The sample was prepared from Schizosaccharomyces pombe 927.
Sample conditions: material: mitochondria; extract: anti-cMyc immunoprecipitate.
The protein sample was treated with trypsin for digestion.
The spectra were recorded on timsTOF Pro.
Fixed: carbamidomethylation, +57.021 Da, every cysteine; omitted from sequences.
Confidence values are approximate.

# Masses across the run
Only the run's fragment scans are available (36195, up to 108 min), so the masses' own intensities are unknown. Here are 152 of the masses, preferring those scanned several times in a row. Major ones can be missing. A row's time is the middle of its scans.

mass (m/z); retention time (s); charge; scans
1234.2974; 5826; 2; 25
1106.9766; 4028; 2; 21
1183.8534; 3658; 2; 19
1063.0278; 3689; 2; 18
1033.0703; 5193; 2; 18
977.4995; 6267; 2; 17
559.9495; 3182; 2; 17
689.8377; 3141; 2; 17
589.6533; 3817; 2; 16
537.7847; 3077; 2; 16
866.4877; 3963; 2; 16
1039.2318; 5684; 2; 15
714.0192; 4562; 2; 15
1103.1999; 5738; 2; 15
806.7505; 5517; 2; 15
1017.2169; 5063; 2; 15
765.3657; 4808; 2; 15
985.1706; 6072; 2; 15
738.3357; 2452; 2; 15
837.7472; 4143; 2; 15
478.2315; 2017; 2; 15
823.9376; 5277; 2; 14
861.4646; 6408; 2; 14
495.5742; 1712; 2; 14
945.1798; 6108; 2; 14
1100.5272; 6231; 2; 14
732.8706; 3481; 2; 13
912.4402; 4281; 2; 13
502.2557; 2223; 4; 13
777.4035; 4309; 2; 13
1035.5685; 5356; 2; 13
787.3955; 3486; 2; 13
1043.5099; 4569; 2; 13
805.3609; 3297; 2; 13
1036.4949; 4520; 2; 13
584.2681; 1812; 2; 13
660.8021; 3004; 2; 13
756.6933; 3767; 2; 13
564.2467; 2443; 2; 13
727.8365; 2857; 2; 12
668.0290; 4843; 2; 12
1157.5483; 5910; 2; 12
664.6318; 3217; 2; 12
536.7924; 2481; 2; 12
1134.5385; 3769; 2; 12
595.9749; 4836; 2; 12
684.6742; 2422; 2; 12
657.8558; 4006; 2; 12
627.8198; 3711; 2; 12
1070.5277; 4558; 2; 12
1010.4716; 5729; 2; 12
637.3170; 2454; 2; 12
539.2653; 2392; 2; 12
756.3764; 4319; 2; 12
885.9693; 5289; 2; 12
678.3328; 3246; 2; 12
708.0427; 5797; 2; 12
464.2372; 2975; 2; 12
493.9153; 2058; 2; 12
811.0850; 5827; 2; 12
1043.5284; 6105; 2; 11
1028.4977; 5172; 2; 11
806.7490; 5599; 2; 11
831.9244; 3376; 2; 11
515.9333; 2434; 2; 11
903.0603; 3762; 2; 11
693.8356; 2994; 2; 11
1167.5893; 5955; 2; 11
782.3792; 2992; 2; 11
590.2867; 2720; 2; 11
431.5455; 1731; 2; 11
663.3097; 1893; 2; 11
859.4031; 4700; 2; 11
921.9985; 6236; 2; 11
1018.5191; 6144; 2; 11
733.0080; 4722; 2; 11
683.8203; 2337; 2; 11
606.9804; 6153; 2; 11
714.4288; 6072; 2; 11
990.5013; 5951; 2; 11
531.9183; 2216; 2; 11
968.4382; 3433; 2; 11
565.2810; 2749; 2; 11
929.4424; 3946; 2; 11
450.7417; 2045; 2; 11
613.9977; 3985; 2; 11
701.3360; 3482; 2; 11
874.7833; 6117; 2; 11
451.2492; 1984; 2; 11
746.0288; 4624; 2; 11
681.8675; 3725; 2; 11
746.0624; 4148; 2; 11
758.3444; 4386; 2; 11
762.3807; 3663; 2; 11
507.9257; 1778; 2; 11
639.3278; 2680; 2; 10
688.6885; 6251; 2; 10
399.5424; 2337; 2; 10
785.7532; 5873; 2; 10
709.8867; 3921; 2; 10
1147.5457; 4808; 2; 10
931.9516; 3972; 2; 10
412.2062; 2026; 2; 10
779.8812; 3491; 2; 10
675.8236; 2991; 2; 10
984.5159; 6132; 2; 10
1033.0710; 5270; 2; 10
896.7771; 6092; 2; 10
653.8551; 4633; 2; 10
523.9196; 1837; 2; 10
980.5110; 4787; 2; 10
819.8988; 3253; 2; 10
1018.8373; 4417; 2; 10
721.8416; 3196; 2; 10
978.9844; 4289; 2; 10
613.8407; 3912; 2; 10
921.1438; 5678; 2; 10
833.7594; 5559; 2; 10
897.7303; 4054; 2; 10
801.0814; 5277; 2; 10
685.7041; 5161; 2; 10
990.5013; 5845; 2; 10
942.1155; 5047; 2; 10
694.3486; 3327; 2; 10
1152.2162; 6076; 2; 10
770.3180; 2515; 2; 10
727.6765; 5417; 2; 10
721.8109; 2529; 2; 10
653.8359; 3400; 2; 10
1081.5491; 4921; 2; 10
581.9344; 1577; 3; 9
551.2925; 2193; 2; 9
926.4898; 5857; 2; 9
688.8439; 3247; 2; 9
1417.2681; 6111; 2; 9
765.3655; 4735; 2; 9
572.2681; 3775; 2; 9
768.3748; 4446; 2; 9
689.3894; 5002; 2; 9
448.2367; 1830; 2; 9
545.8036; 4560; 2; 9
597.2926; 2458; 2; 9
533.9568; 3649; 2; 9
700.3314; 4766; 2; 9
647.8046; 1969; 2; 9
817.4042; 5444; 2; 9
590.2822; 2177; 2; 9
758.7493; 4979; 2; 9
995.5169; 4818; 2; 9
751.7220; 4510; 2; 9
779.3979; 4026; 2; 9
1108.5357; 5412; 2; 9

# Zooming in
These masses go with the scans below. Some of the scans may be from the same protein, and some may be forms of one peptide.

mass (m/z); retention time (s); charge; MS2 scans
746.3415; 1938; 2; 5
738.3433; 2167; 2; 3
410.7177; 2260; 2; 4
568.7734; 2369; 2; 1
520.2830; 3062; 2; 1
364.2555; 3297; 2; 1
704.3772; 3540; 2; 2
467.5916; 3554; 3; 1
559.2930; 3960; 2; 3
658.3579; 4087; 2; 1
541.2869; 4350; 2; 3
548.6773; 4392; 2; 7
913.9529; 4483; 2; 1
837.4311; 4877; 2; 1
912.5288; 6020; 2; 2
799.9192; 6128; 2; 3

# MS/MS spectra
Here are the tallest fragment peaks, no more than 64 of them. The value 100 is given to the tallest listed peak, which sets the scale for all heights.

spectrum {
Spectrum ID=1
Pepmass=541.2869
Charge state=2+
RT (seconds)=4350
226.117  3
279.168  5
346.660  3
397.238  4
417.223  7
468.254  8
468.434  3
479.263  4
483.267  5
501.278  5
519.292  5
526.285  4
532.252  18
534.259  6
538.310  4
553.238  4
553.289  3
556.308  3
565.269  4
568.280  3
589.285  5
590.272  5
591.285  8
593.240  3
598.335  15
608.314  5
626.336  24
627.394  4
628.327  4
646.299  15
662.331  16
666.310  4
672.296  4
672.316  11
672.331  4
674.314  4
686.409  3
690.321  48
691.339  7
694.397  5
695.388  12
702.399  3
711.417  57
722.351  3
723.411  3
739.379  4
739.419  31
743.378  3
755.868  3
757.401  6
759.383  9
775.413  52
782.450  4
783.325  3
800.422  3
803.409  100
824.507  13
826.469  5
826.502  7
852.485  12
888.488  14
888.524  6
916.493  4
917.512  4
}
Call: RIM(+15.99)DGTLLF
Confidence in the match: 0.99
Also possible: n/a
Fragment annotation: 279.168 (y2) | 417.223 (b3) | 468.254 (b4-CH4SO) | 532.252 (b4) | 589.285 (b5) | 662.331 (a6) | 672.316 (b6-H2O) | 690.321 (b6) | 775.413 (a7) | 803.409 (b7) | 852.485 (b8-CH4SO) | 888.488 (a8) | 916.493 (b8)

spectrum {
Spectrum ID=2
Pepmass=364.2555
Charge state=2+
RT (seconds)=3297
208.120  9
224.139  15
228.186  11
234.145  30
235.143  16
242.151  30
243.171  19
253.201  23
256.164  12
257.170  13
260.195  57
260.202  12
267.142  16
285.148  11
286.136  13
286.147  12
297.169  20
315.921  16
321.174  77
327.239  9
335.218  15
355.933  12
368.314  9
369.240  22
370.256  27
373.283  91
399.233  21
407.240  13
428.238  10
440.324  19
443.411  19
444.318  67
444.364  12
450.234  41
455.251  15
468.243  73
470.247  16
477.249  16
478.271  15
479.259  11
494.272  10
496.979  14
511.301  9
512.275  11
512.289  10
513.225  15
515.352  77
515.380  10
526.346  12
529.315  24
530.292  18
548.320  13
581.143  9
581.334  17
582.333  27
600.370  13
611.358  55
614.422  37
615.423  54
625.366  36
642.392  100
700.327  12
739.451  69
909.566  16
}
Call: IVAALLK
Confidence in the match: 0.99
Also possible: n/a
Fragment annotation: 242.151 (internal VAA) | 243.171 (y2-NH3) | 256.164 (internal AAL) | 260.195 (y2) | 373.283 (y3) | 444.318 (y4) | 515.352 (y5) | 614.422 (y6)

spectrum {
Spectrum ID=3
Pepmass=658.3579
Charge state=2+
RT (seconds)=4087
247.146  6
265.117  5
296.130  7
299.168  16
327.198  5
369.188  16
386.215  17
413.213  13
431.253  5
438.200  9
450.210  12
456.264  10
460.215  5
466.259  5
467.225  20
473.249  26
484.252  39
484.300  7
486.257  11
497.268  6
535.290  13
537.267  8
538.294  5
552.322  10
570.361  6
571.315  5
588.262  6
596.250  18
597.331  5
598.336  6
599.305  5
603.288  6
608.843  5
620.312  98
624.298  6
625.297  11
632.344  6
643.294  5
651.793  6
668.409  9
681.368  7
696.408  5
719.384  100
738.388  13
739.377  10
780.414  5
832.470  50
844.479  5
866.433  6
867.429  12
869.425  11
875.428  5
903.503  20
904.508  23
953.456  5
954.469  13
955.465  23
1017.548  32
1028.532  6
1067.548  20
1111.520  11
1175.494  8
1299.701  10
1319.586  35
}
Call: ANINALVFSPNR
Confidence in the match: 0.99
Also possible: n/a
Fragment annotation: 247.146 (internal VF) | 299.168 (b3) | 369.188 (y3-NH3) | 386.215 (y3) | 413.213 (b4) | 467.225 (b5-NH3) | 473.249 (y4) | 484.252 (b5) | 597.331 (b6) | 603.288 (y5-NH3) | 620.312 (y5) | 668.409 (a7) | 696.408 (b7) | 719.384 (y6) | 832.470 (y7) | 903.503 (y8) | 1017.548 (y9)

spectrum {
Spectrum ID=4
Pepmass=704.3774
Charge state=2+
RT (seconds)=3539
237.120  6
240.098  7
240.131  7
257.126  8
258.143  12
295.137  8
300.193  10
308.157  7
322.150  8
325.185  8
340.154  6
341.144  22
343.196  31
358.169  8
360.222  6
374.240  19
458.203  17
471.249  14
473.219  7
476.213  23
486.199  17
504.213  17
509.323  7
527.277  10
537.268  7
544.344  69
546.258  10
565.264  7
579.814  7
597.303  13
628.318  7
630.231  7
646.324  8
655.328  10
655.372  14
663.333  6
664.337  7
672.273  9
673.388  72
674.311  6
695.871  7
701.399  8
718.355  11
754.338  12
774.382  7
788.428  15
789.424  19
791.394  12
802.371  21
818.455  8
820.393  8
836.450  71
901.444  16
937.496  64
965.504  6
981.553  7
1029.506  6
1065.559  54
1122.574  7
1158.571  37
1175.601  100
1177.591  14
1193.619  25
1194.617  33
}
Call: TIQQTYEGLVQK
Confidence in the match: 0.99
Also possible: n/a
Fragment annotation: 257.126 (internal QQ) | 258.143 (y2-NH3) | 325.185 (b3-H2O) | 343.196 (b3) | 358.169 (internal QQT) | 374.240 (y3) | 471.249 (b4) | 544.344 (y5) | 597.303 (y10^2+) | 655.372 (y6-H2O) | 673.388 (y6) | 695.871 (prec-NH3^2+) | 836.450 (y7) | 937.496 (y8) | 1065.559 (y9) | 1175.601 (y10-H2O) | 1193.619 (y10) | 1194.617 (y10 13C)

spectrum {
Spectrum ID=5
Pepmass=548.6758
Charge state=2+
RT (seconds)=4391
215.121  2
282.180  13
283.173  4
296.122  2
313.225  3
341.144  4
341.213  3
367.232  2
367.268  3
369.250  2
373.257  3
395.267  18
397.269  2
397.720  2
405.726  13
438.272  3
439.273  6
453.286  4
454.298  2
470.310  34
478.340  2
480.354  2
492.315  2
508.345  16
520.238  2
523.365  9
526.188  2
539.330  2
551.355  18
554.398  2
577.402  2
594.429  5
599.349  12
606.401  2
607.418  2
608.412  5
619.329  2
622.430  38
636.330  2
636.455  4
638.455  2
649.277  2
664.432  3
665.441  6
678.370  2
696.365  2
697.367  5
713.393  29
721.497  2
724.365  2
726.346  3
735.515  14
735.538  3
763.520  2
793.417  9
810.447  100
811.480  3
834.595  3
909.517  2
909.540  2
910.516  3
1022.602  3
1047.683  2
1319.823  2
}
Call: unidentified

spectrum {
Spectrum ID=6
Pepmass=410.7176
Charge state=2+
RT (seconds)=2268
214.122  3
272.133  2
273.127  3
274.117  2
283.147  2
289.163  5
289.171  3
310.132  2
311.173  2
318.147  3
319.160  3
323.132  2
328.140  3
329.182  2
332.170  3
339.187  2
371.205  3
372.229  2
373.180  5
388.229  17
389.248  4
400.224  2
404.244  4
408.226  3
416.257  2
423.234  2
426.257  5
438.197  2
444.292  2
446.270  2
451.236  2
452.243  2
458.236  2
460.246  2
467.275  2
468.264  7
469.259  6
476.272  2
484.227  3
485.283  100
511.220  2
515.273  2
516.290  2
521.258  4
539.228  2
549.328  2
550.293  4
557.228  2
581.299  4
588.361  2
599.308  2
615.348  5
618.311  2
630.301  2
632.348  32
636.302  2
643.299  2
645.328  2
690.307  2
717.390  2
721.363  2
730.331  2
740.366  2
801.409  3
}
Call: STFPVNR
Confidence in the match: 0.98
Also possible: n/a
Fragment annotation: 272.133 (y2-NH3) | 289.163 (y2) | 311.173 (internal PVN) | 318.147 (b3-H2O) | 371.205 (y3-NH3) | 388.229 (y3) | 467.275 (y4-H2O) | 468.264 (y4-NH3) | 485.283 (y4) | 632.348 (y5)

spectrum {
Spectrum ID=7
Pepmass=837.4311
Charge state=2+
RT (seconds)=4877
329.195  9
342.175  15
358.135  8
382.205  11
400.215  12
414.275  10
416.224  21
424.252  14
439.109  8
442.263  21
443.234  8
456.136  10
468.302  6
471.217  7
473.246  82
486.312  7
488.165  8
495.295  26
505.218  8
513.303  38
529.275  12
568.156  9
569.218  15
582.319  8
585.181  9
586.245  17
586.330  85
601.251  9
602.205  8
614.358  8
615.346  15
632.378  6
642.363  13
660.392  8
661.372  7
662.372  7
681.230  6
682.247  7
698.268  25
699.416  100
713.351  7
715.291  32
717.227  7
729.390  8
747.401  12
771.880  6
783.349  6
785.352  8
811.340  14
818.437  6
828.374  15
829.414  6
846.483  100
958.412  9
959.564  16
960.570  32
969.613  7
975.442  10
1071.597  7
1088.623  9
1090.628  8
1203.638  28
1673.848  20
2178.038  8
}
Call: INNEDELFLLGSGPR
Confidence in the match: 0.99
Also possible: n/a
Fragment annotation: 329.195 (y3) | 342.175 (b3) | 358.135 (internal NNE) | 416.224 (y4) | 471.217 (b4) | 473.246 (y5) | 488.165 (internal NEDE) | 569.218 (b5-NH3) | 586.245 (b5) | 586.330 (y6) | 698.268 (b6-NH3) | 699.416 (y7) | 715.291 (b6) | 771.880 (y14-H2O^2+) | 811.340 (b7-NH3) | 828.374 (b7) | 846.483 (y8) | 958.412 (b8-NH3) | 959.564 (y9) | 975.442 (b8) | 1071.597 (y10-NH3) | 1088.623 (y10) | 1203.638 (y11) | 1673.848 (prec)

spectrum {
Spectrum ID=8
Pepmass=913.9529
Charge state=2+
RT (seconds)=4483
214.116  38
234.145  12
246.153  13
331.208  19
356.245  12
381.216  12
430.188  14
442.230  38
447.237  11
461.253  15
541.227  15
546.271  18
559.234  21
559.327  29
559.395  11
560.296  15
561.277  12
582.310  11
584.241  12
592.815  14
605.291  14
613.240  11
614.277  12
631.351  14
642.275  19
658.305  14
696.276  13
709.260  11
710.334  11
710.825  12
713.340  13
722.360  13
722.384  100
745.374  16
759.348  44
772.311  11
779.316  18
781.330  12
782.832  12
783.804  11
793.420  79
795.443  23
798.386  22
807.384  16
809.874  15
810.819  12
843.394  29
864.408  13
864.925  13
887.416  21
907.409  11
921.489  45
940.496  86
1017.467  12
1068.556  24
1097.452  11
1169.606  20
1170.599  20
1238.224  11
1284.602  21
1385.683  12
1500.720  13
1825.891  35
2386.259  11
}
Call: VNIDTDTQFAYVEGVR
Confidence in the match: 0.99
Also possible: n/a
Fragment annotation: 214.116 (b2) | 331.208 (y3) | 442.230 (b4) | 559.327 (y5) | 658.305 (b6) | 722.384 (y6) | 759.348 (b7) | 793.420 (y7) | 798.386 (y14-H2O^2+) | 807.384 (y14^2+) | 864.408 (y15^2+) | 887.416 (b8) | 940.496 (y8) | 1017.467 (b9-NH3) | 1068.556 (y9) | 1169.606 (y10) | 1284.602 (y11) | 1385.683 (y12) | 1500.720 (y13)

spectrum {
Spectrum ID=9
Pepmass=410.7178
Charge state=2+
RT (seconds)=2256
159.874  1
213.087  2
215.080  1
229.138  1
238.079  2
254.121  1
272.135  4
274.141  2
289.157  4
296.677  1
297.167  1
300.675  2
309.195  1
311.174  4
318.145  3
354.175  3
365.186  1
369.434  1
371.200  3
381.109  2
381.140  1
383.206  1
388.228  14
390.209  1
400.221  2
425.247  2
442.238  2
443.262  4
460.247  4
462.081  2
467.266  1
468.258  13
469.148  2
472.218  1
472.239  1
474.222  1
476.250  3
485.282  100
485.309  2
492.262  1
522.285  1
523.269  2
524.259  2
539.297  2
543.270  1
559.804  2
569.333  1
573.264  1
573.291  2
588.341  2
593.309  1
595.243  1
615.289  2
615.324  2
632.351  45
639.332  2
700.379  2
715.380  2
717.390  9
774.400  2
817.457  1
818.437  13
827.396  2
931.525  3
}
Same precursor as scan 6 and at about the same time. The peaks in common include scan 6's y2, y3, y4 and y5.
Call: STFPVNR
Confidence in the match: 0.98
Also possible: n/a
Fragment annotation: 272.135 (y2-NH3) | 289.157 (y2) | 311.174 (internal PVN) | 318.145 (b3-H2O) | 371.200 (y3-NH3) | 388.228 (y3) | 468.258 (y4-NH3) | 485.282 (y4) | 615.324 (y5-NH3) | 632.351 (y5) | 715.380 (y6-H2O)

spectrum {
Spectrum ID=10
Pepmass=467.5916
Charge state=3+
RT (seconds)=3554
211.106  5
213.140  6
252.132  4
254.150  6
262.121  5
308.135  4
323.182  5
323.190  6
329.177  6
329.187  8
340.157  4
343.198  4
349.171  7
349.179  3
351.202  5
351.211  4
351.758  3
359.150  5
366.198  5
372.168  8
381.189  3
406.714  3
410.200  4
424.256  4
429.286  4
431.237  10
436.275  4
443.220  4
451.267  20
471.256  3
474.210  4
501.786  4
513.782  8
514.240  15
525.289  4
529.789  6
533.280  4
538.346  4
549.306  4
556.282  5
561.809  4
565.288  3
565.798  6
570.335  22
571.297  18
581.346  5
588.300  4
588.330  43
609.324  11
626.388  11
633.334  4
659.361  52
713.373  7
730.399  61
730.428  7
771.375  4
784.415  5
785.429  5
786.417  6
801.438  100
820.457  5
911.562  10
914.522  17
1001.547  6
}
Call: ASIAGSIAAAHYIR
Confidence in the match: 0.99
Also possible: n/a
Fragment annotation: 254.150 (b3-H2O) | 343.198 (b4) | 372.168 (internal AHY) | 451.267 (y3) | 529.789 (y10^2+) | 571.297 (y4-NH3) | 588.330 (y4) | 659.361 (y5) | 713.373 (y6-NH3) | 730.399 (y6) | 784.415 (y7-NH3) | 801.438 (y7) | 914.522 (y8) | 1001.547 (y9)

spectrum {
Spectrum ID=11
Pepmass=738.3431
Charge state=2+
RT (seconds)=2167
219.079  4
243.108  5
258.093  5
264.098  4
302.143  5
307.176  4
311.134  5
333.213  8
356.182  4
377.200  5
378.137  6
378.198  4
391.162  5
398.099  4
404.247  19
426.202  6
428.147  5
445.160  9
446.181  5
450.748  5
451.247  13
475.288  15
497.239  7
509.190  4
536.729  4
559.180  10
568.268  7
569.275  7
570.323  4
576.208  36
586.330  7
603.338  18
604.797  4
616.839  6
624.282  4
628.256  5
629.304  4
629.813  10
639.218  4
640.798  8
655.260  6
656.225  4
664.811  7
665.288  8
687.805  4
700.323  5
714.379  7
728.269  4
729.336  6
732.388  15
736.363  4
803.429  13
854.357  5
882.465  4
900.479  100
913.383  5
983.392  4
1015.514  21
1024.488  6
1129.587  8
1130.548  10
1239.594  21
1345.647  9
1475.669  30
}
Call: MSQNDPAEQAAVSK
Confidence in the match: 0.99
Also possible: n/a
Fragment annotation: 219.079 (b2) | 243.108 (internal QN) | 333.213 (y3) | 404.247 (y4) | 426.202 (internal PAEQ) | 450.748 (y9^2+) | 475.288 (y5) | 559.180 (b5-NH3) | 576.208 (b5) | 586.330 (y6-NH3) | 603.338 (y6) | 629.304 (y12^2+) | 655.260 (b6-H2O) | 656.225 (b6-NH3) | 714.379 (y7-H2O) | 729.336 (prec-H2O^2+) | 732.388 (y7) | 803.429 (y8) | 882.465 (y9-H2O) | 900.479 (y9) | 983.392 (b9-H2O) | 1015.514 (y10) | 1239.594 (y12-H2O)

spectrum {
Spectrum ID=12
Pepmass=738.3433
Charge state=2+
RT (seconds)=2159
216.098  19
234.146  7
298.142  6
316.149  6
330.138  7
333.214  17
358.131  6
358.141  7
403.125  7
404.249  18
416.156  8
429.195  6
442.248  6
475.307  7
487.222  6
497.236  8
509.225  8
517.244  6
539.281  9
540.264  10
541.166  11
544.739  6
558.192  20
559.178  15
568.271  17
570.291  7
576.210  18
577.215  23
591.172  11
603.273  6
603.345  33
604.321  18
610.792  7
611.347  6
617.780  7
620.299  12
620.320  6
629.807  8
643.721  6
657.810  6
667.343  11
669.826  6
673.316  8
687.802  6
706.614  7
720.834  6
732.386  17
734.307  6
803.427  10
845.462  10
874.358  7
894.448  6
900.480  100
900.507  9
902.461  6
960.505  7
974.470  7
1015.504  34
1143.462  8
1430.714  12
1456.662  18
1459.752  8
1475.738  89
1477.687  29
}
Same precursor as scan 11 and at about the same time. Recurring here: that scan's b5, y3, y4, y6, y7, y8, y9 and y10.
Call: MSQNDPAEQAAVSK
Confidence in the match: 0.99
Also possible: n/a
Fragment annotation: 234.146 (y2) | 298.142 (internal PAE) | 330.138 (internal SQN) | 333.214 (y3) | 404.249 (y4) | 497.236 (internal PAEQA) | 558.192 (b5-H2O) | 559.178 (b5-NH3) | 568.271 (internal PAEQAA) | 576.210 (b5) | 603.345 (y6) | 620.299 (y12-H2O^2+) | 732.386 (y7) | 803.427 (y8) | 900.480 (y9) | 1015.504 (y10) | 1143.462 (b11)

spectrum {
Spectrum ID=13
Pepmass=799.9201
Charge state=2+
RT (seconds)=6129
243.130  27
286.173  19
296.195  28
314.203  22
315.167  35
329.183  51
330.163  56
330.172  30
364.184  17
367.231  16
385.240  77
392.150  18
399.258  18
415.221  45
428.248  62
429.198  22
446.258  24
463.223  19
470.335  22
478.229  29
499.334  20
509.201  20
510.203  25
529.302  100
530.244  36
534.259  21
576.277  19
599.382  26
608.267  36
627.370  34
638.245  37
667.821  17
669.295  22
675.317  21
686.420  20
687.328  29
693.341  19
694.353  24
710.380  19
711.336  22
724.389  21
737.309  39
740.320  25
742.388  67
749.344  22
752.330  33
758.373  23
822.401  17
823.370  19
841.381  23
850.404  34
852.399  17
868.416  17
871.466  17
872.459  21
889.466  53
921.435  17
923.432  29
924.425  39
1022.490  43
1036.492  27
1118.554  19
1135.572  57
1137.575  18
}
Call: VLTALEDFYTVNTL
Confidence in the match: 0.90
Also possible: n/a
Fragment annotation: 286.173 (internal LTA) | 296.195 (b3-H2O) | 314.203 (b3) | 315.167 (internal TVN) | 329.183 (y3-H2O) | 330.163 (y3-NH3) | 364.184 (internal YTV) | 367.231 (b4-H2O) | 385.240 (b4) | 399.258 (internal LTAL) | 428.248 (y4-H2O) | 429.198 (internal ALED) | 446.258 (y4) | 478.229 (internal YTVN) | 529.302 (y5-H2O) | 627.370 (b6) | 693.341 (y6-NH3) | 710.380 (y6) | 724.389 (b7-H2O) | 742.388 (b7) | 871.466 (b8-H2O) | 889.466 (b8) | 1135.572 (b10-H2O)

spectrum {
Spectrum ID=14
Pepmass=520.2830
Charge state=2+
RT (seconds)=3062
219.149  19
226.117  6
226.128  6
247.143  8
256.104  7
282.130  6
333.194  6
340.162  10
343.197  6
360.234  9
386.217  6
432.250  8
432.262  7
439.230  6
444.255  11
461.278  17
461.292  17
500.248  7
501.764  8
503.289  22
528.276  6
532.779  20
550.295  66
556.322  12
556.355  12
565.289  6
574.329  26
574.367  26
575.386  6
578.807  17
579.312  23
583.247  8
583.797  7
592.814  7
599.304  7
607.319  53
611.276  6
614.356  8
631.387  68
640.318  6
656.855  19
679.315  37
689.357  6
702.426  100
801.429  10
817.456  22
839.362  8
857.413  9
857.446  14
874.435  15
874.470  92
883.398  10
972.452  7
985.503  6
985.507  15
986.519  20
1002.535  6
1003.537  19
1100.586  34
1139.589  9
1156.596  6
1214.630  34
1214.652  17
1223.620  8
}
Call: no reliable match

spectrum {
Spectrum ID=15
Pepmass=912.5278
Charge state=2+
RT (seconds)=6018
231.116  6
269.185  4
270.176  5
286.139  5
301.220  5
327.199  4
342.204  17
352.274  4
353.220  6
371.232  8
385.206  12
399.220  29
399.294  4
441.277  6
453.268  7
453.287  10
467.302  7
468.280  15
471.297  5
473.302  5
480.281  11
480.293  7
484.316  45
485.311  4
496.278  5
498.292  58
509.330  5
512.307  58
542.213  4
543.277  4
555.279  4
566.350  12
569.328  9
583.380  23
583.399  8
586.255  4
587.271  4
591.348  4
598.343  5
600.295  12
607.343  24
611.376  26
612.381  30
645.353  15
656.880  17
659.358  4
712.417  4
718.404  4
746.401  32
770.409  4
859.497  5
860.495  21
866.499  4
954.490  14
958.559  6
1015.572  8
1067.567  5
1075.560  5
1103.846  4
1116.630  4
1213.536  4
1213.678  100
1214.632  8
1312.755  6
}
Call: GILDIVPTGVITGDNVLK
Confidence in the match: 0.99
Also possible: n/a
Fragment annotation: 342.204 (internal ILD) | 399.220 (b4) | 468.280 (internal PTGVI) | 473.302 (y4) | 484.316 (a5) | 512.307 (b5) | 569.328 (internal PTGVIT) | 583.380 (a6) | 598.343 (y12-H2O^2+) | 607.343 (y12^2+) | 611.376 (b6) | 645.353 (y6) | 656.880 (y13^2+) | 746.401 (y7) | 859.497 (y8) | 866.499 (b9) | 958.559 (y9) | 1015.572 (y10) | 1116.630 (y11) | 1213.678 (y12) | 1312.755 (y13)

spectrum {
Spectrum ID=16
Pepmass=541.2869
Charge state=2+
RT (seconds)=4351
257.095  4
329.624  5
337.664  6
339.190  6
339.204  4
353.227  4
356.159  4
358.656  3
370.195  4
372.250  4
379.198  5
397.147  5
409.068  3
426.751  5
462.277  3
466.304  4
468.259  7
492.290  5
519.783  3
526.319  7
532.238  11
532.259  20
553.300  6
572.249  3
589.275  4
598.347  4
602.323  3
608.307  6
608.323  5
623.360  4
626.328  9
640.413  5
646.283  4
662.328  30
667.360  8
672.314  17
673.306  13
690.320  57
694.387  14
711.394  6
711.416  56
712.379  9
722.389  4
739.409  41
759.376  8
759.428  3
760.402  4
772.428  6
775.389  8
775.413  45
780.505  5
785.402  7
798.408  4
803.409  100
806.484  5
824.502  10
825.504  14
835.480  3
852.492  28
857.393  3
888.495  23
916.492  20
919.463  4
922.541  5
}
The same precursor as scan 1 and at about the same time. Recurring here: that scan's b4, b5, b6, b7 and b8.
Call: RIM(+15.99)DGTLLF
Confidence in the match: 0.99
Also possible: n/a
Fragment annotation: 353.227 (b3-CH4SO) | 468.259 (b4-CH4SO) | 532.259 (b4) | 572.249 (b5-NH3) | 589.275 (b5) | 626.328 (b6-CH4SO) | 662.328 (a6) | 672.314 (b6-H2O) | 673.306 (b6-NH3) | 690.320 (b6) | 739.409 (b7-CH4SO) | 775.413 (a7) | 785.402 (b7-H2O) | 803.409 (b7) | 852.492 (b8-CH4SO) | 888.495 (a8) | 916.492 (b8)

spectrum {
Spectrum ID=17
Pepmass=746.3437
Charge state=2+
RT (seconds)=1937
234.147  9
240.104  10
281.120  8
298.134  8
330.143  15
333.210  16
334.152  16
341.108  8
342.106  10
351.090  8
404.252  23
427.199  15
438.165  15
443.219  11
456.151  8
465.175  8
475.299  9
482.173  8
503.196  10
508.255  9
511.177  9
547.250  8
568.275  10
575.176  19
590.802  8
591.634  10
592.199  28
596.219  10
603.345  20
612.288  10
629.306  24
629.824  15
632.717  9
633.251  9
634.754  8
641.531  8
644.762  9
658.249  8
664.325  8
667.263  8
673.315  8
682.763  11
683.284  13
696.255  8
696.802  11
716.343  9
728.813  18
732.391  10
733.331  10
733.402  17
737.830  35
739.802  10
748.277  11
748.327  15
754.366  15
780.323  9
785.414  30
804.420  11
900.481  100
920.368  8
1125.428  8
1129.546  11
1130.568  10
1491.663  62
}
Relative to scan 12, this peptide measures about 16.00 Da heavier. The peaks in common include that scan's y2, y3, y4, y6, y7 and y9. Shifted by that mass: scan 12's b5 to 592.199.
Call: M(+15.99)SQNDPAEQAAVSK
Confidence in the match: 0.99
Also possible: n/a
Fragment annotation: 234.147 (y2) | 330.143 (internal SQN) | 333.210 (y3) | 404.252 (y4) | 508.255 (y10^2+) | 568.275 (internal PAEQAA) | 575.176 (b5-NH3) | 592.199 (b5) | 603.345 (y6) | 629.306 (y12^2+) | 732.391 (y7) | 737.830 (prec-NH3^2+) | 785.414 (y8-H2O) | 900.481 (y9) | 1129.546 (y11)

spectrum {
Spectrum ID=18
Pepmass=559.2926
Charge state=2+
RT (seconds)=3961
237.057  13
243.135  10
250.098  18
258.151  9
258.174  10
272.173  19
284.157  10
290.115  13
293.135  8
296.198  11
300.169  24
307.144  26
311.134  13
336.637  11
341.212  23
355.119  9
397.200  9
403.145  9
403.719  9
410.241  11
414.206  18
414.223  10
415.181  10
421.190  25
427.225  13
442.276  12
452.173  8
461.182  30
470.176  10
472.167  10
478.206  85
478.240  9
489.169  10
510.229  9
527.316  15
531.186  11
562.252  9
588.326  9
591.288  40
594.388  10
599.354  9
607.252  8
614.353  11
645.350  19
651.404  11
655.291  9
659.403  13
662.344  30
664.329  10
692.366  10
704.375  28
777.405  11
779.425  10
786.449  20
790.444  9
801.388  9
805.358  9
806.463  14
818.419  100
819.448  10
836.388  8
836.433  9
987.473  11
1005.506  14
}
Call: IWNIIGNCK
Confidence in the match: 0.99
Also possible: n/a
Fragment annotation: 272.173 (a2) | 290.115 (y2-NH3) | 300.169 (b2) | 307.144 (y2) | 414.206 (b3) | 421.190 (y3) | 461.182 (y4-NH3) | 478.206 (y4) | 591.288 (y5) | 704.375 (y6) | 801.388 (y7-NH3) | 818.419 (y7) | 987.473 (y8-NH3)

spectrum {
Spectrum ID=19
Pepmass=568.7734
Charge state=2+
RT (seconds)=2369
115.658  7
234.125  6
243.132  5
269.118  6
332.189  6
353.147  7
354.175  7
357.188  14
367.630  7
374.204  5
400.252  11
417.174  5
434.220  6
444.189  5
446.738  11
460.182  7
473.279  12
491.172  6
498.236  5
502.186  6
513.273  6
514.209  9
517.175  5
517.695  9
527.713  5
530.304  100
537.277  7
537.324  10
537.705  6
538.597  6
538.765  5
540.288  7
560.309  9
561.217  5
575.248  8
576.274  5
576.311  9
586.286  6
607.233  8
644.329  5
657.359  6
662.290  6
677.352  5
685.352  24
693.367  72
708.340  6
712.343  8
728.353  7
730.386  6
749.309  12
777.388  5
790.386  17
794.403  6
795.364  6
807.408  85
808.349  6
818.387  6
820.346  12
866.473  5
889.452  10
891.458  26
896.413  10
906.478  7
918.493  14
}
Call: DDVNYGVAQR
Confidence in the match: 0.99
Also possible: n/a
Fragment annotation: 357.188 (y3-NH3) | 473.279 (y4) | 513.273 (y5-NH3) | 530.304 (y5) | 607.233 (b5) | 693.367 (y6) | 790.386 (y7-NH3) | 807.408 (y7) | 889.452 (y8-NH3) | 906.478 (y8)

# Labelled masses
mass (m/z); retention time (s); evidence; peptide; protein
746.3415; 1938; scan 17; M(+15.99)SQNDPAEQAAVSK; SPAC18G6.01c
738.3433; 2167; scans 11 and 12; MSQNDPAEQAAVSK; SPAC18G6.01c
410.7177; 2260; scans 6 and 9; STFPVNR; SPAC18G6.01c
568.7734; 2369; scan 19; DDVNYGVAQR; cpc2
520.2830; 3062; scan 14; unknown; -
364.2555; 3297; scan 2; IVAALLK; SPAC18G6.01c
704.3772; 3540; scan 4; TIQQTYEGLVQK; SPAC18G6.01c
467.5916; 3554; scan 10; ASIAGSIAAAHYIR; fba1
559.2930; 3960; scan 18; IWNIIGNCK; cpc2
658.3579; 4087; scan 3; ANINALVFSPNR; cpc2
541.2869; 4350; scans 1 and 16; RIM(+15.99)DGTLLF; SPAC18G6.01c
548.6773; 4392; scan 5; unknown; -
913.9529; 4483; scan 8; VNIDTDTQFAYVEGVR; fba1
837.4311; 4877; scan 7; INNEDELFLLGSGPR; SPAC18G6.01c
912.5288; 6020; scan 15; GILDIVPTGVITGDNVLK; fba1
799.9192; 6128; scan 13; VLTALEDFYTVNTL; fba1

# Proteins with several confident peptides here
- Scans 1, 2, 4, 6, 7, 9, 11, 12, 16 and 17: 6 peptides of Uncharacterized protein C18G6.01c (SPAC18G6.01c, Q10102). These scans cover residues 48-59, 61-75, 126-132, 164-177, 180-186 and 251-259 of its 259 residues.
- Scans 3, 18 and 19: 3 peptides of Small ribosomal subunit protein RACK1 (cpc2, Q10281). These scans cover residues 48-57, 131-139 and 234-245 of its 314 residues.
- Scans 8, 10, 13 and 15: 4 peptides of Fructose-bisphosphate aldolase (fba1, P36580). These scans cover residues 2-19, 80-93, 285-300 and 345-358 of its 358 residues.